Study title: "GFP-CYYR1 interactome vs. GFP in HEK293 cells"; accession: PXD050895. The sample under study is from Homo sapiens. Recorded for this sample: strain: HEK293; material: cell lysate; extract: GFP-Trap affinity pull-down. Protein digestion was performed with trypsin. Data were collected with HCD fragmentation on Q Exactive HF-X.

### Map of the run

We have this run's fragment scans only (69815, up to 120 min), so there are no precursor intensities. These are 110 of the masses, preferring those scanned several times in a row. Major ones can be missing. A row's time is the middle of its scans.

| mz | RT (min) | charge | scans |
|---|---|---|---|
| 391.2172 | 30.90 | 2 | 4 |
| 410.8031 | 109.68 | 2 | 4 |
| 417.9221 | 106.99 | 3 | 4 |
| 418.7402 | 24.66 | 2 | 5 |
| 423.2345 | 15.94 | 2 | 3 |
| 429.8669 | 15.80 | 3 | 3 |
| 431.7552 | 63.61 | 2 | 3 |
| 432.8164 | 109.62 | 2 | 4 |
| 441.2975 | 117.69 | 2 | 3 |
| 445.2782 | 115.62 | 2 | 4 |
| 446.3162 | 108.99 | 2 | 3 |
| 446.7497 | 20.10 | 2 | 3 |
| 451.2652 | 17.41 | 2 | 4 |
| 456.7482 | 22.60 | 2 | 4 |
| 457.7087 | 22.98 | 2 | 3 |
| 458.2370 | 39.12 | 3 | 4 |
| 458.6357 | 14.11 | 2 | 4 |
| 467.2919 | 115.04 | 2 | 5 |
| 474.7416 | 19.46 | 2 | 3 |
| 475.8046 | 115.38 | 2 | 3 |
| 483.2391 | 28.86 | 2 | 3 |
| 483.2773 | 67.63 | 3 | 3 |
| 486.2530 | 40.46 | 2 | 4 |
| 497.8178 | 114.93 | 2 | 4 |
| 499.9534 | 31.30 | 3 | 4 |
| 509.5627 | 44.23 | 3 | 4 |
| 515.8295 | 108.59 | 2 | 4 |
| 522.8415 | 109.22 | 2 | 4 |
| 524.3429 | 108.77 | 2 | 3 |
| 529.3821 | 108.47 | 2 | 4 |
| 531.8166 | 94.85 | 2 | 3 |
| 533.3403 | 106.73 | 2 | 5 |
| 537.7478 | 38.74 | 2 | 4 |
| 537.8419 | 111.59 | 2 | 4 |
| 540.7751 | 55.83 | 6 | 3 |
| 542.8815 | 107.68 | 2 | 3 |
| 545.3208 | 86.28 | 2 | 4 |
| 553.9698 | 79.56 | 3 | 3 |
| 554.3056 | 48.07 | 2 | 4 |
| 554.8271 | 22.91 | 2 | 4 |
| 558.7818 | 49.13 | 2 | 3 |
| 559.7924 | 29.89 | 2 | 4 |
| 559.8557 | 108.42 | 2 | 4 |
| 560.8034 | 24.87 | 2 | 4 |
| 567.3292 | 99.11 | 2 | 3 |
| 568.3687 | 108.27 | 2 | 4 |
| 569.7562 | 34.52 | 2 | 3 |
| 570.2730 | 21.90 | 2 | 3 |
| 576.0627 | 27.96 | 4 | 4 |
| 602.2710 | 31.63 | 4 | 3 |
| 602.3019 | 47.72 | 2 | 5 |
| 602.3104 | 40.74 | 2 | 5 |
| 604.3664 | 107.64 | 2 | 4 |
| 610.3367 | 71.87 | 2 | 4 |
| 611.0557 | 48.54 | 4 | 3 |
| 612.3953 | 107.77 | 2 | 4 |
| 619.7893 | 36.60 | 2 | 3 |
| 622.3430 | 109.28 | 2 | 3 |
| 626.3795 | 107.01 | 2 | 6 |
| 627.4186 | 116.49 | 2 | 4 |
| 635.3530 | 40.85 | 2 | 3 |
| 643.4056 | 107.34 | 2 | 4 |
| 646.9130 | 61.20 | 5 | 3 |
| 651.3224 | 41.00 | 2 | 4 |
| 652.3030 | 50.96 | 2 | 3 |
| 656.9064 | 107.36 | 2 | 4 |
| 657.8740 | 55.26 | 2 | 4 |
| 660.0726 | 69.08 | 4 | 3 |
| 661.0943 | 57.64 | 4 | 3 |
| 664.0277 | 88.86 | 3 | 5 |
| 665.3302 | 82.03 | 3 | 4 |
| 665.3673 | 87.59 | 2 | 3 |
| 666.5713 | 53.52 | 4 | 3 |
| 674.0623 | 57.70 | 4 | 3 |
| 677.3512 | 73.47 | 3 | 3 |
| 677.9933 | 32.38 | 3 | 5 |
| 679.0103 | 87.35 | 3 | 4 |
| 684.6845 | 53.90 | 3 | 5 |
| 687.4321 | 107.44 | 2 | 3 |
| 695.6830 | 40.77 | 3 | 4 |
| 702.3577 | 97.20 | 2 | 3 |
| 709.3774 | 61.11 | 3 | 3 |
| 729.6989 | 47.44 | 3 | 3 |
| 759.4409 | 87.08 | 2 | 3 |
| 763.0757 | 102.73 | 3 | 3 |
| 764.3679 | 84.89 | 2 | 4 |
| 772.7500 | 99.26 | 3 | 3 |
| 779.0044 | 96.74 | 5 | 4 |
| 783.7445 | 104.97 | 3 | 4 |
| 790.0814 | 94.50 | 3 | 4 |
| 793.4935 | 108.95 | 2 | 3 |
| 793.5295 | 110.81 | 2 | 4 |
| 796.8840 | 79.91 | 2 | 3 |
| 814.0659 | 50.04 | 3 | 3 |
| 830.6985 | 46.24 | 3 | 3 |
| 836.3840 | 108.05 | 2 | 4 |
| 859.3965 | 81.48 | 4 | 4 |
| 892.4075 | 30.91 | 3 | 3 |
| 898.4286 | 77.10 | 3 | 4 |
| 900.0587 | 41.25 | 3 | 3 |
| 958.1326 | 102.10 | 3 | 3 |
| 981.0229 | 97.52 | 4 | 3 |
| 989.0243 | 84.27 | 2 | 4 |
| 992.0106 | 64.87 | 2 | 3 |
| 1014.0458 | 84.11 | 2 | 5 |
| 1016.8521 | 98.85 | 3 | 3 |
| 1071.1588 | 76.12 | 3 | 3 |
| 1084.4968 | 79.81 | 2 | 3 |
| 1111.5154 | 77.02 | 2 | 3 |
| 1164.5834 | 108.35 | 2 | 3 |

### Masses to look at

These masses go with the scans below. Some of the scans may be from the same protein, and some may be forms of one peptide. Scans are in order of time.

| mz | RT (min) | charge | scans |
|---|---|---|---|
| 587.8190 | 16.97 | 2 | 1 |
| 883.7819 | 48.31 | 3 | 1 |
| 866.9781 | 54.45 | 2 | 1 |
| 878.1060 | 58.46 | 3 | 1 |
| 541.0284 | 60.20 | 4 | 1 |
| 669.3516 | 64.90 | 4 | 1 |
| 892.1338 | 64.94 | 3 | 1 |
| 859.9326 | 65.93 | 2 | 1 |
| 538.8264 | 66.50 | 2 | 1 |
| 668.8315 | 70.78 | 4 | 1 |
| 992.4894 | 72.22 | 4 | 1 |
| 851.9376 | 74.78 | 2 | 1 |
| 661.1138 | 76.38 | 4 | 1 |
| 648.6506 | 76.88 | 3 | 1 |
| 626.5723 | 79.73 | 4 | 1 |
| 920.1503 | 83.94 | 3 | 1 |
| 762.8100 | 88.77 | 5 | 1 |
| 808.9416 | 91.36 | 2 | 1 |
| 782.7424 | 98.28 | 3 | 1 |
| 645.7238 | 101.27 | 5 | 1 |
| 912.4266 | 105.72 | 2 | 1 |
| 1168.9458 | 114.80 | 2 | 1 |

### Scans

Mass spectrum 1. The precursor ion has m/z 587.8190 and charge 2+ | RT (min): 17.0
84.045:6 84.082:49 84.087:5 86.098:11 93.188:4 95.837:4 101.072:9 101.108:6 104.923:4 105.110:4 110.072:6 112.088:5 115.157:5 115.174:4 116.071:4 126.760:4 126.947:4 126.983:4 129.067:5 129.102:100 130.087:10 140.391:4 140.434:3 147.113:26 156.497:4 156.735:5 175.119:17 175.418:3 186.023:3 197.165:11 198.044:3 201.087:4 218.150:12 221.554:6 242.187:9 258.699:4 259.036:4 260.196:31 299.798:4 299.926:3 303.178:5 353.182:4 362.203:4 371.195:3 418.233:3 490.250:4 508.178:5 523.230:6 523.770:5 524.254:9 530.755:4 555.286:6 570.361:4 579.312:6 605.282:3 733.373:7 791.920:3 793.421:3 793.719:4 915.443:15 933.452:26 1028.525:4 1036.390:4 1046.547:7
Peak labels: 84.05 is imm. E-H2O | 84.08 is imm. K-NH3 | 86.10 is imm. L/I | 101.11 is a1 | 129.10 is y1-H2O | 130.09 is y1-NH3 | 147.11 is y1 | 242.19 is b2 | 260.20 is y2 | 490.25 is y4 | 523.77 is y9 2+ | 570.36 is b5 | 579.31 is precursor-NH3 2+ | 605.28 is y5 | 733.37 is y6 | 915.44 is b8 | 933.45 is y8 | 1028.53 is b9
ID: KIAEKDDDLK (confidence 0.99)

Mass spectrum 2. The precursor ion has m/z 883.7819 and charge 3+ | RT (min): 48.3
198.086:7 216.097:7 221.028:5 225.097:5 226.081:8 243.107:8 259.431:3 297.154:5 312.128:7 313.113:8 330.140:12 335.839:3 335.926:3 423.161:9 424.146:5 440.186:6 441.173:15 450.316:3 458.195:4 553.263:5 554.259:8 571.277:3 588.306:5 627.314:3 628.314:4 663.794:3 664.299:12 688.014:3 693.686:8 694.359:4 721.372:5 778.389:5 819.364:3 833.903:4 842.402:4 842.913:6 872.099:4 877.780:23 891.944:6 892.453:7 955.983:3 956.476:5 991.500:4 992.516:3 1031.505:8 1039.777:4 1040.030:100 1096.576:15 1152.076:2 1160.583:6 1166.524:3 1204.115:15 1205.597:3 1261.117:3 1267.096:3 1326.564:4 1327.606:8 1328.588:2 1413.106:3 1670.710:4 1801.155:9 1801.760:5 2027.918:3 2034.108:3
Peak labels: 198.09 is int. SQ-H2O | 216.10 is int. SQ | 225.10 is b2-H2O | 226.08 is b2-NH3 | 243.11 is b2 | 297.15 is int. PAQ | 312.13 is b3-H2O | 313.11 is b3-NH3 | 330.14 is b3 | 440.19 is b4-H2O | 441.17 is b4-NH3 | 458.20 is b4 | 553.26 is b5-H2O | 554.26 is b5-NH3 | 571.28 is b5 | 721.37 is y12 2+ | 778.39 is y13 2+ | 833.90 is y14-NH3 2+ | 842.40 is y14 2+ | 877.78 is precursor-H2O 3+ | 891.94 is y15 2+ | 892.45 is y15 2+ 13C | 955.98 is y16 2+ | 991.50 is y17 2+ | 1031.51 is y18-NH3 2+ | 1040.03 is y18 2+ | 1096.58 is y19 2+ | 1152.08 is y20-NH3 2+ | 1160.58 is y20 2+ | 1204.12 is y21 2+ | 1261.12 is y22 2+
ID: QNSQLPAQVQNGPSQEELEIQRR (confidence 0.90)

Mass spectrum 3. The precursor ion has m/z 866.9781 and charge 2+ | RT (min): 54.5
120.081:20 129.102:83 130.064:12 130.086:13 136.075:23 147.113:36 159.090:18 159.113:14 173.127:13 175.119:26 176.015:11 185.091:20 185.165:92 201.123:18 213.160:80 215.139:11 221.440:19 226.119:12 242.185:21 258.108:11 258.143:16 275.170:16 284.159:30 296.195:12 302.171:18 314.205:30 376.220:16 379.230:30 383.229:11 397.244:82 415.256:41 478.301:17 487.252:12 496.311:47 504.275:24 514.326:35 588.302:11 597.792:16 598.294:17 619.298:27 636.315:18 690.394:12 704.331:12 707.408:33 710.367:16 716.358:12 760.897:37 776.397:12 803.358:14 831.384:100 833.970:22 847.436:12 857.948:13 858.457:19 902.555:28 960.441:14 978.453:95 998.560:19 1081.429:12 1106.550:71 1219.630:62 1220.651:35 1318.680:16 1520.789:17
Peak labels: 120.08 is imm. F | 129.10 is y1-H2O | 130.09 is y1-NH3 | 147.11 is y1 | 173.13 is int. TV-CO | 185.17 is a2 | 201.12 is int. TV | 213.16 is b2 | 215.14 is int. IT | 242.19 is int. LK | 258.14 is y2-NH3 | 275.17 is y2 | 284.16 is int. TTV-H2O | 296.20 is b3-H2O | 302.17 is int. TTV | 314.21 is b3 | 376.22 is y3 | 397.24 is b4-H2O | 415.26 is b4 | 487.25 is y4-NH3 | 496.31 is b5-H2O | 504.28 is y4 | 514.33 is b5 | 619.30 is y5 | 710.37 is y12 2+ | 760.90 is y13 2+ | 831.38 is y7 | 858.46 is precursor-NH3 2+ | 902.56 is b8 | 960.44 is y8-H2O | 978.45 is y8 | 1106.55 is y9 | 1219.63 is y10 | 1318.68 is y11 | 1520.79 is y13
ID: VITTVLKFPDDQTQK (confidence 0.99)

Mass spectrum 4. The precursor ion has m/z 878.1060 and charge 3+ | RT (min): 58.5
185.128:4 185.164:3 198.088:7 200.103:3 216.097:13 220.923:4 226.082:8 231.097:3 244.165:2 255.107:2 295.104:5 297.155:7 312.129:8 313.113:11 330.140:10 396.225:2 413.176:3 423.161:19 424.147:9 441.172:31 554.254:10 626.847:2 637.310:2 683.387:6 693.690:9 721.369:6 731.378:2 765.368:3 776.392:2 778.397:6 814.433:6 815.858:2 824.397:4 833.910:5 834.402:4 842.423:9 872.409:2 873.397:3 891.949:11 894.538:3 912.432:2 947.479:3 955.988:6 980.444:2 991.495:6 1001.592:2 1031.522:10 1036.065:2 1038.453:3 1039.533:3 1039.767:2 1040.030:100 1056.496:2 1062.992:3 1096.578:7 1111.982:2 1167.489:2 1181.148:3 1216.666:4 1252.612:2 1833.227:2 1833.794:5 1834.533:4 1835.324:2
Against scan 2, the neutral mass is about 17.03 Da lighter. Recurring here: scan 2's y12 2+, y13 2+, y15 2+, y16 2+, y17 2+, y18 2+ and y19 2+. Shifted by that mass: that scan's b2 to 226.08, b3 to 313.11, b4 to 441.17, b5 to 554.25.
Peak labels: 198.09 is a2 | 200.10 is int. AQ | 216.10 is int. SQ | 226.08 is b2 | 295.10 is b3-H2O | 297.16 is int. PAQ | 312.13 is int. NSQ-H2O | 313.11 is b3 | 330.14 is int. NSQ | 396.23 is int. PAQV | 413.18 is a4 | 423.16 is b4-H2O | 424.15 is b4-NH3 | 441.17 is b4 | 554.25 is b5 | 683.39 is y5-H2O | 721.37 is y12 2+ | 778.40 is y13 2+ | 833.91 is y14-NH3 2+ | 842.42 is y14 2+ | 891.95 is y15 2+ | 947.48 is y16-NH3 2+ | 955.99 is y16 2+ | 991.50 is y17 2+ | 1031.52 is y18-NH3 2+ | 1040.03 is y18 2+ | 1096.58 is y19 2+ | 1252.61 is y22-NH3 2+
ID: [Gln->pyro-Glu]-QNSQLPAQVQNGPSQEELEIQRR (confidence 0.90)

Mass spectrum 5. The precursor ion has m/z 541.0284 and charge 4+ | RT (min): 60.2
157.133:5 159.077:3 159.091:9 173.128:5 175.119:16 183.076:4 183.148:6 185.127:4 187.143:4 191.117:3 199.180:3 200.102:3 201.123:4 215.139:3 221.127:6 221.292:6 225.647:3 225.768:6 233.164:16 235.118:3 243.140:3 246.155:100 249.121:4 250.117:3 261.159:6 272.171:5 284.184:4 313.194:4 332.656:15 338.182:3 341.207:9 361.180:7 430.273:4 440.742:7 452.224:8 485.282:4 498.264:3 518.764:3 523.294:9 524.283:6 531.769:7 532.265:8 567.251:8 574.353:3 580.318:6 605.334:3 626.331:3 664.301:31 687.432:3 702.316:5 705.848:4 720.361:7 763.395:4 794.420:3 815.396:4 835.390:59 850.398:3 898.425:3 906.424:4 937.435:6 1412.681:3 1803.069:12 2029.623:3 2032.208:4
Peak labels: 175.12 is y1 | 233.16 is a2 | 261.16 is b2 | 332.66 is y5 2+ | 338.18 is y2 | 452.22 is y3 | 567.25 is y4 | 664.30 is y5 | 850.40 is y7 | 937.44 is y8
ID: FLELHLEDKVSSVPDNYR (confidence 0.99)

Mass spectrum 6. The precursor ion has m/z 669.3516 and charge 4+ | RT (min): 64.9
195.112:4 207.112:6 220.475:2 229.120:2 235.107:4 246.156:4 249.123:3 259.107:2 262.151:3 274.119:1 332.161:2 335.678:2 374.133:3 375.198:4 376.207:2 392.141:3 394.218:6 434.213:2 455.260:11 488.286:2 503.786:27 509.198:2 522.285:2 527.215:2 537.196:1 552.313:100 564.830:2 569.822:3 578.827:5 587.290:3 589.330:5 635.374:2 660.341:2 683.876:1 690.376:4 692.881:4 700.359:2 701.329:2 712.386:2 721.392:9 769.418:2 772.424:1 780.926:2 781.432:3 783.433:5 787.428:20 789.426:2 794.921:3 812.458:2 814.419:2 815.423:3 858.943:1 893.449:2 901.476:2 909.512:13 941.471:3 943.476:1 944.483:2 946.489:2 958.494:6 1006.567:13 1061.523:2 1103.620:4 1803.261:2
Peak labels: 246.16 is y2 | 375.20 is y3 | 394.22 is y7 2+ | 488.29 is y4 | 522.29 is b10 2+ | 569.82 is b11-H2O 2+ | 578.83 is b11 2+ | 589.33 is y5 | 635.37 is b12 2+ | 683.88 is b13-H2O 2+ | 690.38 is y6 | 692.88 is b13 2+ | 712.39 is b14-H2O 2+ | 721.39 is b14 2+ | 769.42 is y7-H2O | 787.43 is y7 | 794.92 is b15 2+ | 901.48 is y8 | 941.47 is y9-NH3 | 944.48 is b18 2+ | 958.49 is y9
ID: ETAKRPVGGFLLDGFQGNPTTLEAR (confidence 0.99)

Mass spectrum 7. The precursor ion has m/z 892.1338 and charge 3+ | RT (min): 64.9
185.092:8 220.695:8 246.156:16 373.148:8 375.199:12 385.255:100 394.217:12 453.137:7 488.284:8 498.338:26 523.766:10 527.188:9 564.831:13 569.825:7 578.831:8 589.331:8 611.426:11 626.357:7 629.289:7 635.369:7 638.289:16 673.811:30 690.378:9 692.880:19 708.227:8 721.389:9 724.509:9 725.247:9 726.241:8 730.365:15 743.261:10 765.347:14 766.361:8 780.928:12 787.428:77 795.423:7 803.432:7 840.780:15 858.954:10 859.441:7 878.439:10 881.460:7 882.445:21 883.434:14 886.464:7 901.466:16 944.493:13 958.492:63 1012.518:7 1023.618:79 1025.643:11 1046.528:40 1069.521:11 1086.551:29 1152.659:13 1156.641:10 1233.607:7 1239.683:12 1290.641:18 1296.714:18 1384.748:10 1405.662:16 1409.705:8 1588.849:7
The same neutral mass as scan 6, at another charge and at about the same time. The peaks in common include that scan's y3, y4, y5, y6, y7, y7 2+, y8 and y9.
Peak labels: 246.16 is y2 | 375.20 is y3 | 394.22 is y7 2+ | 488.28 is y4 | 569.83 is b11-H2O 2+ | 578.83 is b11 2+ | 589.33 is y5 | 626.36 is b12-H2O 2+ | 635.37 is b12 2+ | 690.38 is y6 | 692.88 is b13 2+ | 721.39 is b14 2+ | 787.43 is y7 | 858.95 is b16 2+ | 886.46 is precursor-NH3 3+ | 901.47 is y8 | 944.49 is b18 2+ | 958.49 is y9 | 1069.52 is y10-NH3 | 1086.55 is y10 | 1156.64 is b11 | 1233.61 is y11 | 1290.64 is y12 | 1384.75 is b13 | 1405.66 is y13 | 1588.85 is b15
ID: ETAKRPVGGFLLDGFQGNPTTLEAR (confidence 0.99)

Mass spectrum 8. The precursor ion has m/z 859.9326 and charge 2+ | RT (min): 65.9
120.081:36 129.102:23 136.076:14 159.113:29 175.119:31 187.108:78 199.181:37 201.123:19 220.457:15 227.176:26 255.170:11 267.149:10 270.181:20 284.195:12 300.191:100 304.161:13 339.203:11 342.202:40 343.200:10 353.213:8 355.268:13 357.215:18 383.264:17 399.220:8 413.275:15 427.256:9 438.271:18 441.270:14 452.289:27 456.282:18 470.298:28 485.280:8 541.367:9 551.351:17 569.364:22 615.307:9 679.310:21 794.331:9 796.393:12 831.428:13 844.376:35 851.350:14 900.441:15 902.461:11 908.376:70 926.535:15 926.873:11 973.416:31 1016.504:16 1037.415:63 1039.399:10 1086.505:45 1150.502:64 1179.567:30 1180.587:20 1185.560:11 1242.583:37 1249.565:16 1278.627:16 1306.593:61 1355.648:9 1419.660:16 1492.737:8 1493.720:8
Peak labels: 159.11 is a2 | 175.12 is y1 | 187.11 is b2 | 199.18 is int. II-CO | 227.18 is int. II | 270.18 is int. IGV | 284.20 is int. IIG | 300.19 is b3 | 304.16 is y2 | 342.20 is int. VIE | 383.26 is int. VIIG | 399.22 is int. GVIE | 413.28 is b4 | 452.29 is b5-H2O | 470.30 is b5 | 541.37 is a6 | 551.35 is b6-H2O | 569.36 is b6 | 615.31 is y5-CH4SO | 679.31 is y5 | 794.33 is y6 | 844.38 is y8-CH4SO | 851.35 is y7 | 908.38 is y8 | 973.42 is y9-CH4SO | 1037.42 is y9 | 1086.51 is y10-CH4SO | 1150.50 is y10 | 1249.57 is y11 | 1306.59 is y12
ID: SVIIGVIEGGDVM[Oxidation]EER (confidence 0.99)

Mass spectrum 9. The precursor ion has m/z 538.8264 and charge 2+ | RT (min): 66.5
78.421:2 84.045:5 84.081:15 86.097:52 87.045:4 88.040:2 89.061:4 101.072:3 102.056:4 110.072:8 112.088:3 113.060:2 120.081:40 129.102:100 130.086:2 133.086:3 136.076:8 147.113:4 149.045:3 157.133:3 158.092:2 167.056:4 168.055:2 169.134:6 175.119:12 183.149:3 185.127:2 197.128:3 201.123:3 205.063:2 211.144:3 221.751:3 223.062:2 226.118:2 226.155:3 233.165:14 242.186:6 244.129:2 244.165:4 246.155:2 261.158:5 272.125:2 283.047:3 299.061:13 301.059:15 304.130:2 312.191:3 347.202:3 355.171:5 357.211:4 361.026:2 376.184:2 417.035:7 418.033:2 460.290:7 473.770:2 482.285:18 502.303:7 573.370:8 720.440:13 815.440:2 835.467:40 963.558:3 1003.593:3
Peak labels: 84.08 is imm. K-NH3 | 86.10 is imm. L/I | 88.04 is imm. D | 112.09 is imm. R-NH3 | 120.08 is imm. F | 158.09 is y1-NH3 | 175.12 is y1 | 233.17 is int. FL-CO | 242.19 is b2 | 244.13 is b4-NH3 2+ | 246.16 is y2 | 261.16 is int. FL | 347.20 is y3 | 357.21 is b3 | 376.18 is int. DFL | 460.29 is y4 | 473.77 is y8-NH3 2+ | 482.29 is y8 2+ | 573.37 is y5 | 720.44 is y6 | 835.47 is y7 | 963.56 is y8
ID: IKDFLLTAR (confidence 0.99)

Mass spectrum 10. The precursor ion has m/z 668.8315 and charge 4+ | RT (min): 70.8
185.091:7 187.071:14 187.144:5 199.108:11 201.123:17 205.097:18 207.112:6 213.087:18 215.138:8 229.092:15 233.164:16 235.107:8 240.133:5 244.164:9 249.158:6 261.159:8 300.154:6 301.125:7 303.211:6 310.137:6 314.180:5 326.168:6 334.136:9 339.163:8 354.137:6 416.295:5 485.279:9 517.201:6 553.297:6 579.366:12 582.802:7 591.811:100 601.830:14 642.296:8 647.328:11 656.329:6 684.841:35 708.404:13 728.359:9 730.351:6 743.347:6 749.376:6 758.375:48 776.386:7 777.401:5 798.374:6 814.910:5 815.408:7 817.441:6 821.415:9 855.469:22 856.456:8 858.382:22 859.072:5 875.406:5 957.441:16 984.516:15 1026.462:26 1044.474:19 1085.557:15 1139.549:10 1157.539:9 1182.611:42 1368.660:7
Peak labels: 187.07 is int. GE | 199.11 is int. PT | 201.12 is int. SL | 205.10 is int. FG | 229.09 is b3 | 233.16 is int. LF-CO | 261.16 is int. LF | 303.21 is y2 | 334.14 is int. FGE | 354.14 is int. HTD | 416.30 is y3 | 517.20 is int. YHTD | 579.37 is y4 | 582.80 is y9-H2O 2+ | 591.81 is y9 2+ | 642.30 is b6 | 647.33 is y10-H2O 2+ | 656.33 is y10 2+ | 684.84 is y11 2+ | 708.40 is y5 | 743.35 is b7 | 749.38 is y12-H2O 2+ | 758.38 is y12 2+ | 814.91 is y13 2+ | 815.41 is y20 3+ | 855.47 is y6 | 858.38 is b8 | 957.44 is b9 | 984.52 is y7 | 1026.46 is b10-H2O | 1044.47 is b10 | 1085.56 is y8 | 1139.55 is b11-H2O | 1157.54 is b11 | 1182.61 is y9 | 1368.66 is y11
ID: GGNLYHTDVSLFGEPTEFEYLRK (confidence 0.99)

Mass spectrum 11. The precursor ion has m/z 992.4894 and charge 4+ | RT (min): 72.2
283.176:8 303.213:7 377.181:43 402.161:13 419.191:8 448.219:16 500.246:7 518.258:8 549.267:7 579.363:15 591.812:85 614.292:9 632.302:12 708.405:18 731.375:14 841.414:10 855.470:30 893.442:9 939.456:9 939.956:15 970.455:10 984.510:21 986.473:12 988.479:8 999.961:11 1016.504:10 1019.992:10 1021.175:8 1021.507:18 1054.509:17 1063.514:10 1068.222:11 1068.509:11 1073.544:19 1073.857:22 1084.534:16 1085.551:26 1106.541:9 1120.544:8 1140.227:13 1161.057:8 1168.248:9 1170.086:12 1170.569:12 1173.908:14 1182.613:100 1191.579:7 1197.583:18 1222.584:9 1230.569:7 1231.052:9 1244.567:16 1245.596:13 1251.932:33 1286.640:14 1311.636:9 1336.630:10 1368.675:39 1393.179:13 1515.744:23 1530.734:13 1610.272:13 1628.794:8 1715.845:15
Against scan 10, this peptide measures about 1294.63 Da heavier. The peaks in common include scan 10's y4, y5, y6, y7, y8, y9, y9 2+ and y11.
Peak labels: 303.21 is y2 | 377.18 is b3 | 419.19 is int. GTPY | 448.22 is b4 | 549.27 is b5 | 579.36 is y4 | 591.81 is y9 2+ | 632.30 is b6-H2O | 708.41 is y5 | 731.38 is b7-H2O | 855.47 is y6 | 984.51 is y7 | 988.48 is y25 3+ | 1054.51 is y27 3+ | 1068.51 is b20-NH3 2+ | 1073.54 is y28 3+ | 1084.53 is y18 2+ | 1085.55 is y8 | 1106.54 is y29 3+ | 1140.23 is y30 3+ | 1161.06 is b22-H2O 2+ | 1170.09 is b22 2+ | 1173.91 is y31 3+ | 1182.61 is y9 | 1197.58 is y32 3+ | 1251.93 is y33 3+ | 1311.64 is y10 | 1336.63 is y23 2+ | 1368.68 is y11 | 1393.18 is b26 2+ | 1515.74 is y12 | 1530.73 is y26 2+ | 1715.85 is y14
ID: NVYATTVGTPYKGGNLYHTDVSLFGEPTEFEYLRK (confidence 0.99)

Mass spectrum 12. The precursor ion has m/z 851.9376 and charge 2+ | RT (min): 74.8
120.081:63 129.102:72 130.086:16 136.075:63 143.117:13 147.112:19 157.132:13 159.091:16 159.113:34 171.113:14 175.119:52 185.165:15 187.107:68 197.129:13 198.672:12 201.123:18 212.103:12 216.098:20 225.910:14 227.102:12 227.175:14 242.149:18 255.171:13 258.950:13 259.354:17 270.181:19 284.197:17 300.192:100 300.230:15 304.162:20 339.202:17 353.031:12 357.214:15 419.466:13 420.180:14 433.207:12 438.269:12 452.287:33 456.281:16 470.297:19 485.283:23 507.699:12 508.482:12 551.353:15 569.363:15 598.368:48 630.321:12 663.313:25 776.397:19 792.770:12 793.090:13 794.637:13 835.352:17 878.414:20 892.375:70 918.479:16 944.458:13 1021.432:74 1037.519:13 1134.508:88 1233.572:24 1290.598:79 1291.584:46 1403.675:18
Against scan 8, this peptide measures about 15.99 Da lighter. The peaks in common include scan 8's b2, b3, b5, b6, y1 and y2. Moved by the same mass: scan 8's y5 to 663.31, y7 to 835.35, y8 to 892.38, y9 to 1021.43, y10 to 1134.51.
Peak labels: 143.12 is int. IG-CO | 159.11 is a2 | 171.11 is int. IG | 175.12 is y1 | 187.11 is b2 | 227.18 is int. II | 270.18 is int. IGV | 284.20 is int. IIG | 300.19 is b3 | 304.16 is y2 | 433.21 is y3 | 452.29 is b5-H2O | 470.30 is b5 | 551.35 is b6-H2O | 569.36 is b6 | 663.31 is y5 | 835.35 is y7 | 892.38 is y8 | 1021.43 is y9 | 1134.51 is y10 | 1233.57 is y11 | 1290.60 is y12 | 1403.68 is y13
ID: SVIIGVIEGGDVMEER (confidence 0.99)

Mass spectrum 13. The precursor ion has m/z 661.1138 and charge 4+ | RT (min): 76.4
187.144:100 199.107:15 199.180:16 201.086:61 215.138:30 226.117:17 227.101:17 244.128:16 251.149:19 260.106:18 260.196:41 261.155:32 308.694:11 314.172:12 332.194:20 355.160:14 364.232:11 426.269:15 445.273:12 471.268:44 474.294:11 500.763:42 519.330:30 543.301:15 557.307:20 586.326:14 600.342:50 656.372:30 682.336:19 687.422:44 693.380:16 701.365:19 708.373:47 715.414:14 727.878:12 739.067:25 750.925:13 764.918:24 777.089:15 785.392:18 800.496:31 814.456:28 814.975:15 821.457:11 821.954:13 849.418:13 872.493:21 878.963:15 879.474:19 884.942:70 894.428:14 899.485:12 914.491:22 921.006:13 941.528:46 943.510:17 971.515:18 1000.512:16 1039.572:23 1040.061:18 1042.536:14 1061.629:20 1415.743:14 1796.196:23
Peak labels: 201.09 is b2 | 244.13 is y2-NH3 | 261.16 is y2 | 314.17 is b3 | 332.19 is y3 | 364.23 is int. IIH | 445.27 is y4 | 500.76 is b9 2+ | 557.31 is b10 2+ | 586.33 is y15 3+ | 600.34 is y10 2+ | 693.38 is y18 3+ | 701.37 is b6 | 708.37 is y12 2+ | 739.07 is y19 3+ | 764.92 is y13 2+ | 800.50 is y7 | 814.46 is b7 | 821.46 is y14 2+ | 821.95 is y14 2+ 13C | 878.96 is y15 2+ | 914.49 is y16 2+ | 1000.51 is b9 | 1039.57 is y18 2+ | 1042.54 is b18 2+ | 1415.74 is y12
ID: AEIIHHLADLLTDQRDEILLANK (confidence 0.99)
Further peaks fit a co-eluting peptide: KPPPVPALPSKLPTFGAPEQLVDLK (4+), giving 260.20 is y2 | 474.29 is y4 | 519.33 is b5 | 687.42 is b7 | 941.53 is y8

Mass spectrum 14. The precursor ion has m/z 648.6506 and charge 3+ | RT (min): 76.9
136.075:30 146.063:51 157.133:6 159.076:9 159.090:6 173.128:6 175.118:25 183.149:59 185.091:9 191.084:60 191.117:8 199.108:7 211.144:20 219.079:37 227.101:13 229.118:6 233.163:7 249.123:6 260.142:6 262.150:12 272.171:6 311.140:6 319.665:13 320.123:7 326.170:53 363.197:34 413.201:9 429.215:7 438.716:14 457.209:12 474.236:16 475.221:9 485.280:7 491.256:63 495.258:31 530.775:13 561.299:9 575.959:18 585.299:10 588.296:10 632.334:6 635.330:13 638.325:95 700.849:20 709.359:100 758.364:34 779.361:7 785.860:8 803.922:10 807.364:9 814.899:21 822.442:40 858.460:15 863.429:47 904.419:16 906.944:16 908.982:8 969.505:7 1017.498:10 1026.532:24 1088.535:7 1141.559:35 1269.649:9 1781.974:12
Peak labels: 175.12 is y1 | 183.15 is int. PL-CO | 185.09 is int. SP | 191.08 is a2 | 211.14 is int. PL | 219.08 is b2 | 229.12 is int. LD | 260.14 is int. MK | 262.15 is y2 | 319.67 is y5 2+ | 320.12 is int. DGF | 326.17 is int. PLD | 363.20 is y3 | 413.20 is int. SPLD | 429.22 is b4 | 457.21 is int. PLDM | 491.26 is y4 | 575.96 is y15 3+ | 585.30 is int. PLDMK | 635.33 is y11 2+ | 638.33 is y5 | 700.85 is y12 2+ | 709.36 is y6 | 758.36 is y13 2+ | 814.90 is y14 2+ | 822.44 is y7 | 863.43 is y15 2+ | 906.94 is y16 2+ | 969.51 is y8 | 1026.53 is y9 | 1141.56 is y10 | 1269.65 is y11
ID: MSPLDMKDGFLAFQTSR (confidence 0.99)

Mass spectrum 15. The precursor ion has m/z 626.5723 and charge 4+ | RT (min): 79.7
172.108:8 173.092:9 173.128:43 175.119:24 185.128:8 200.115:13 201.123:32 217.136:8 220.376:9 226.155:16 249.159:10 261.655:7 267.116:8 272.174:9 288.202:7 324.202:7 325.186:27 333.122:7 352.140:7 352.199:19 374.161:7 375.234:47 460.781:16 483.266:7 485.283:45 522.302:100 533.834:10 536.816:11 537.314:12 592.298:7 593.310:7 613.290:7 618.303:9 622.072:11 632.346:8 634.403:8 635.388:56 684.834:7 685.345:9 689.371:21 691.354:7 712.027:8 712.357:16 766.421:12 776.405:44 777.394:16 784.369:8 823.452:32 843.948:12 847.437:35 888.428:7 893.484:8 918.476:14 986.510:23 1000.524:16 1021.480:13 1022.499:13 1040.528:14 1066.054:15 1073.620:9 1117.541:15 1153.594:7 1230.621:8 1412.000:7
Peak labels: 172.11 is a2 | 175.12 is y1 | 261.66 is y4 2+ | 288.20 is y2 | 352.20 is b4-H2O | 375.23 is y3 | 522.30 is y4 | 622.07 is precursor-H2O 4+ | 635.39 is y5 | 685.35 is b12-NH3 2+ | 712.03 is y17 3+ | 712.36 is y17 3+ 13C | 766.42 is y6 | 823.45 is y7 | 986.51 is y8 | 1117.54 is y9
ID: QAGIPKEEEYKLMYGMLFSIR (confidence 0.99)

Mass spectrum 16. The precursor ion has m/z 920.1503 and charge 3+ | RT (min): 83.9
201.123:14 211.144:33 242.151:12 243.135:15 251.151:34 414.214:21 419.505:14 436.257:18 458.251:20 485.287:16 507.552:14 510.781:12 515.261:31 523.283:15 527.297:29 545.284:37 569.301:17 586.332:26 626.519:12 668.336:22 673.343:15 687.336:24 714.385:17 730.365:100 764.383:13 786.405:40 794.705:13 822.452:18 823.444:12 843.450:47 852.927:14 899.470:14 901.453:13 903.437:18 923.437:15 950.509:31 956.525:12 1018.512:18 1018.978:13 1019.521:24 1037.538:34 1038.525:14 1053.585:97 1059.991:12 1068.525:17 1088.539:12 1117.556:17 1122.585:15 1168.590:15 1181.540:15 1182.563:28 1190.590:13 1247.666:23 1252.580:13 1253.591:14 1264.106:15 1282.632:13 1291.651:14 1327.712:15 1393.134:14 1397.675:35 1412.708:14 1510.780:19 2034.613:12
Peak labels: no ion series assigned
ID: not identified

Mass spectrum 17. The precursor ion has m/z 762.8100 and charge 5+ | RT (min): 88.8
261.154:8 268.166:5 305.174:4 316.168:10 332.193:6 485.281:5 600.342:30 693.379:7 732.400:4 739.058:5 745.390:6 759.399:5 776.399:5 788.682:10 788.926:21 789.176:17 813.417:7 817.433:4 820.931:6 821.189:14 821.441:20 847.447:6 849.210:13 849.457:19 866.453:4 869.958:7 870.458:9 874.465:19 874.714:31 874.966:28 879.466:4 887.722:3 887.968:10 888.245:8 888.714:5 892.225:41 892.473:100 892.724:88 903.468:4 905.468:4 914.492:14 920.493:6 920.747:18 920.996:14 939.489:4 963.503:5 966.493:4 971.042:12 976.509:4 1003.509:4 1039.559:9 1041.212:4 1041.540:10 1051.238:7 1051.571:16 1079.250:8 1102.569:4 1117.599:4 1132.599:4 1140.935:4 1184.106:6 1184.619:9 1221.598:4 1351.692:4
Compared with scan 13, this peptide measures about 1168.59 Da heavier. Recurring here: scan 13's y2, y3, y10 2+, y16 2+, y18 2+, y18 3+ and y19 3+.
Peak labels: 261.15 is y2 | 316.17 is b3 | 332.19 is y3 | 600.34 is y10 2+ | 693.38 is y18 3+ | 739.06 is y19 3+ | 759.40 is precursor-NH3 5+ | 869.96 is y15-H2O 2+ | 870.46 is y15-NH3 2+ | 914.49 is y16 2+ | 971.04 is y17 2+ | 1039.56 is y18 2+ | 1051.24 is y27 3+ | 1051.57 is y27 3+ 13C | 1132.60 is b20-H2O 2+ | 1351.69 is b12-H2O
ID: MLATLEPEQRAEIIHHLADLLTDQRDEILLANK (confidence 0.90)

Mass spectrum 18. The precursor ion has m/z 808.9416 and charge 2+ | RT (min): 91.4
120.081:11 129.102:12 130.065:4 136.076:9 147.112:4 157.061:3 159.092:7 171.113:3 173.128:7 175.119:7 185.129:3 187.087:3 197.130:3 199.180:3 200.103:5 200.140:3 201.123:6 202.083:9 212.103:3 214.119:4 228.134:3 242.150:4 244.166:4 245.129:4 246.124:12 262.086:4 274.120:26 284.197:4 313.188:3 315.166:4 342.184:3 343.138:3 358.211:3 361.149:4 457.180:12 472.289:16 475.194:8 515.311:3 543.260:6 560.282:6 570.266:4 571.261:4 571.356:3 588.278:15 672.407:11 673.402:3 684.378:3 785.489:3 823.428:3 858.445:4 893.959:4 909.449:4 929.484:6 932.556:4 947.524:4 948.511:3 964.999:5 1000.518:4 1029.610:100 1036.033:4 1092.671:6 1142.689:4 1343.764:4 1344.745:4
Peak labels: 120.08 is imm. F | 159.09 is imm. W | 173.13 is int. TV-CO | 175.12 is y1 | 197.13 is int. VP | 200.14 is int. NI-CO | 201.12 is int. TV | 202.08 is int. SN | 228.13 is int. NI | 245.13 is y2-NH3 | 246.12 is a2 | 274.12 is b2 | 315.17 is int. SNI | 343.14 is b3-H2O | 358.21 is y3-NH3 | 361.15 is b3 | 457.18 is b4-H2O | 472.29 is y4 | 475.19 is b4 | 515.31 is y9 2+ | 560.28 is a5 | 570.27 is b5-H2O | 571.36 is y5 | 588.28 is b5 | 672.41 is y6 | 785.49 is y7 | 932.56 is y8 | 1029.61 is y9 | 1142.69 is y10 | 1343.76 is y12
ID: SWSNIPFITVPLSR (confidence 0.99)

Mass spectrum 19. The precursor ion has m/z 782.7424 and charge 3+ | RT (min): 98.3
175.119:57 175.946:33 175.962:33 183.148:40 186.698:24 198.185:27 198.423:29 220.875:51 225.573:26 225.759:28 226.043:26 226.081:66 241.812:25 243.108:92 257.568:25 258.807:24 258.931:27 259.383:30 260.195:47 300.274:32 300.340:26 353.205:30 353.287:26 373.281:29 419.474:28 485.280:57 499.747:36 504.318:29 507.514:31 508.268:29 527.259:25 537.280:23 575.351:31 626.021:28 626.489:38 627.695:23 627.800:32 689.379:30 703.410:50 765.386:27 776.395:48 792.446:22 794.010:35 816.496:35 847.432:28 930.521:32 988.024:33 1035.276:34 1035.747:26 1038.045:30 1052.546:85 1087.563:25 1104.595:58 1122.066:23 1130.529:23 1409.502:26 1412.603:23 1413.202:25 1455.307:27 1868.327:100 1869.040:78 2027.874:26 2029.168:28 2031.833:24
Peak labels: 226.08 is b2-NH3 | 243.11 is b2 | 260.20 is y2 | 373.28 is y3 | 499.75 is b8 2+ | 504.32 is y4 | 575.35 is y5 | 703.41 is y6 | 816.50 is y7 | 930.52 is y16 2+ | 988.02 is y17 2+ | 1052.55 is y18 2+ | 1087.56 is y10-NH3 | 1104.60 is y10
ID: NQEDLLREMISSNIQAMIIK (confidence 0.99)

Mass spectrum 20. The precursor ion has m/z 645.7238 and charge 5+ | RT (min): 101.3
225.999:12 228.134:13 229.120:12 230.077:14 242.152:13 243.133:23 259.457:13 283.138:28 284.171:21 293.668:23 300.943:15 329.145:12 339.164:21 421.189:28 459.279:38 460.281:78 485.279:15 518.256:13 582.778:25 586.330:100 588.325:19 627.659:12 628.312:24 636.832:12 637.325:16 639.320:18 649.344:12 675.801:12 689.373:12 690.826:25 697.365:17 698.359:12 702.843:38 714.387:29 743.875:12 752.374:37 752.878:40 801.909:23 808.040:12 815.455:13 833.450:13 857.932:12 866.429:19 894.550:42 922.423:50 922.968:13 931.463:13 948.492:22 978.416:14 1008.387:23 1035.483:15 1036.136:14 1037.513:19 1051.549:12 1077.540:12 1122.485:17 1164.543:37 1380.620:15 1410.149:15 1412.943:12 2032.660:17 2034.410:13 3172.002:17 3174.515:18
Peak labels: 284.17 is y2 | 329.15 is int. VDN | 518.26 is b9 2+ | 582.78 is b10 2+ | 628.31 is y27 5+ | 639.32 is b11 2+ | 649.34 is y5 | 690.83 is b12 2+ | 702.84 is y12 2+ | 743.88 is y13-NH3 2+ | 752.37 is y13 2+ | 752.88 is y13 2+ 13C | 801.91 is y14 2+ | 815.46 is y7-H2O | 833.45 is y7 | 857.93 is y15-NH3 2+ | 866.43 is y15 2+ | 922.42 is b8 | 922.97 is y16 2+ | 931.46 is y8-NH3 | 948.49 is y8 | 1164.54 is b10 | 1380.62 is b12
ID: SLRTEYGDLELCIEVVDNVQDAIDHIHK (confidence 0.90)

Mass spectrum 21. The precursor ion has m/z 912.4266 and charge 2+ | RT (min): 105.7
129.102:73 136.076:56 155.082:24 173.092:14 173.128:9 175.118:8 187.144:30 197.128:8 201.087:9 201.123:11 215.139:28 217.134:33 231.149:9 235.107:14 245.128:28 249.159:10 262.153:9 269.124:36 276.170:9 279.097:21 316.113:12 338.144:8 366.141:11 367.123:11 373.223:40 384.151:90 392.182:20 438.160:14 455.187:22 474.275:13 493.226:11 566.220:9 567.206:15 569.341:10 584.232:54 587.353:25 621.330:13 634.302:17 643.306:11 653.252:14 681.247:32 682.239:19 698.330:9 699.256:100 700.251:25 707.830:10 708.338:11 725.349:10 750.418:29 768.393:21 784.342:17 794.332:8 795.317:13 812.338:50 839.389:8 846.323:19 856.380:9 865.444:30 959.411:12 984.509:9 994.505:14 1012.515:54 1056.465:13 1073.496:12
Peak labels: 129.10 is y1-H2O | 136.08 is imm. Y | 768.39 is b7 | 839.39 is b15 2+ | 865.44 is b8 | 959.41 is y8 | 1056.47 is y9
ID: KTHSGEKPYECTRCGK (confidence 0.60)

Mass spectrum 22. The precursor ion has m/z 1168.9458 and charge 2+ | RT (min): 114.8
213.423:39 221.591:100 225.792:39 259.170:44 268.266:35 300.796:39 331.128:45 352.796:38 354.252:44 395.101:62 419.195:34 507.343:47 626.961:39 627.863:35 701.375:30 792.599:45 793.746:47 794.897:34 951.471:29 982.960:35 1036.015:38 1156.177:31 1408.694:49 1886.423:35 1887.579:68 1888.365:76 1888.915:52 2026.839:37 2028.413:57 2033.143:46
Peak labels: no ion series assigned
ID: not identified

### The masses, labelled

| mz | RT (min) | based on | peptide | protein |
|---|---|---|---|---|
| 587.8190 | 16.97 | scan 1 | KIAEKDDDLK | GOLGA4 |
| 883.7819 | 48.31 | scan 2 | QNSQLPAQVQNGPSQEELEIQRR | ENAH |
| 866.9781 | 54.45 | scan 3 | VITTVLKFPDDQTQK | GOLGA4 |
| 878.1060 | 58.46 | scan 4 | [Gln->pyro-Glu]-QNSQLPAQVQNGPSQEELEIQRR | ENAH |
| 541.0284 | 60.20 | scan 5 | FLELHLEDKVSSVPDNYR | DPH6 |
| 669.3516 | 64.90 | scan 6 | ETAKRPVGGFLLDGFQGNPTTLEAR | QTRT2 |
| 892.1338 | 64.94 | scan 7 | ETAKRPVGGFLLDGFQGNPTTLEAR | QTRT2 |
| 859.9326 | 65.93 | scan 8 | SVIIGVIEGGDVM[Oxidation]EER | QTRT2 |
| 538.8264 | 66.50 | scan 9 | IKDFLLTAR | RPL38 |
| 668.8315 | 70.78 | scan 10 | GGNLYHTDVSLFGEPTEFEYLRK | GOLGA4 |
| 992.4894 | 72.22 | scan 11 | NVYATTVGTPYKGGNLYHTDVSLFGEPTEFEYLRK | GOLGA4 |
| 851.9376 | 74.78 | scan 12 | SVIIGVIEGGDVMEER | QTRT2 |
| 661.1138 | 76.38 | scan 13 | AEIIHHLADLLTDQRDEILLANK | ALDH18A1 |
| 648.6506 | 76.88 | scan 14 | MSPLDMKDGFLAFQTSR | TRAPPC1 |
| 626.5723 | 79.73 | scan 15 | QAGIPKEEEYKLMYGMLFSIR | TRAPPC1 |
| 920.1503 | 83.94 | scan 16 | unlabelled | - |
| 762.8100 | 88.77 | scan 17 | MLATLEPEQRAEIIHHLADLLTDQRDEILLANK | ALDH18A1 |
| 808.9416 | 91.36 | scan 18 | SWSNIPFITVPLSR | ALDH18A1 |
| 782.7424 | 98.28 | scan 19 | NQEDLLREMISSNIQAMIIK | DPH6 |
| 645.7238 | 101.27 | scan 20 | SLRTEYGDLELCIEVVDNVQDAIDHIHK | ALDH18A1 |
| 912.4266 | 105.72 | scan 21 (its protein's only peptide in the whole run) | KTHSGEKPYECTRCGK (uncertain) | ZNF101, if the peptide is right (rests on one peptide) |
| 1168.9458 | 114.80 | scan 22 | unlabelled | - |

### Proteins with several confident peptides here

- Scans 1, 3, 10 and 11: 4 peptides of Golgin subfamily A member 4 (GOLGA4, Q13439). These scans cover residues 2044-2053, 2146-2180 and 2197-2211 of its 2230 residues.
- Scans 5 and 19: 2 peptides of Diphthine--ammonia ligase (DPH6, Q7L8W6). These scans cover residues 145-164 and 242-259 of its 267 residues.
- Scans 6, 7, 8 and 12: 2 peptides of Queuine tRNA-ribosyltransferase accessory subunit 2 (QTRT2, Q9H974). These scans cover residues 187-202 and 208-232 of its 415 residues.
- Scans 13, 17, 18 and 20: 4 peptides of Delta-1-pyrroline-5-carboxylate synthase (ALDH18A1, P54886). These scans cover residues 42-55, 376-408 and 663-690 of its 795 residues.
- Scans 14 and 15: 2 peptides of Trafficking protein particle complex subunit 1 (TRAPPC1, Q9Y5R8). These scans cover residues 26-46 and 52-68 of its 145 residues.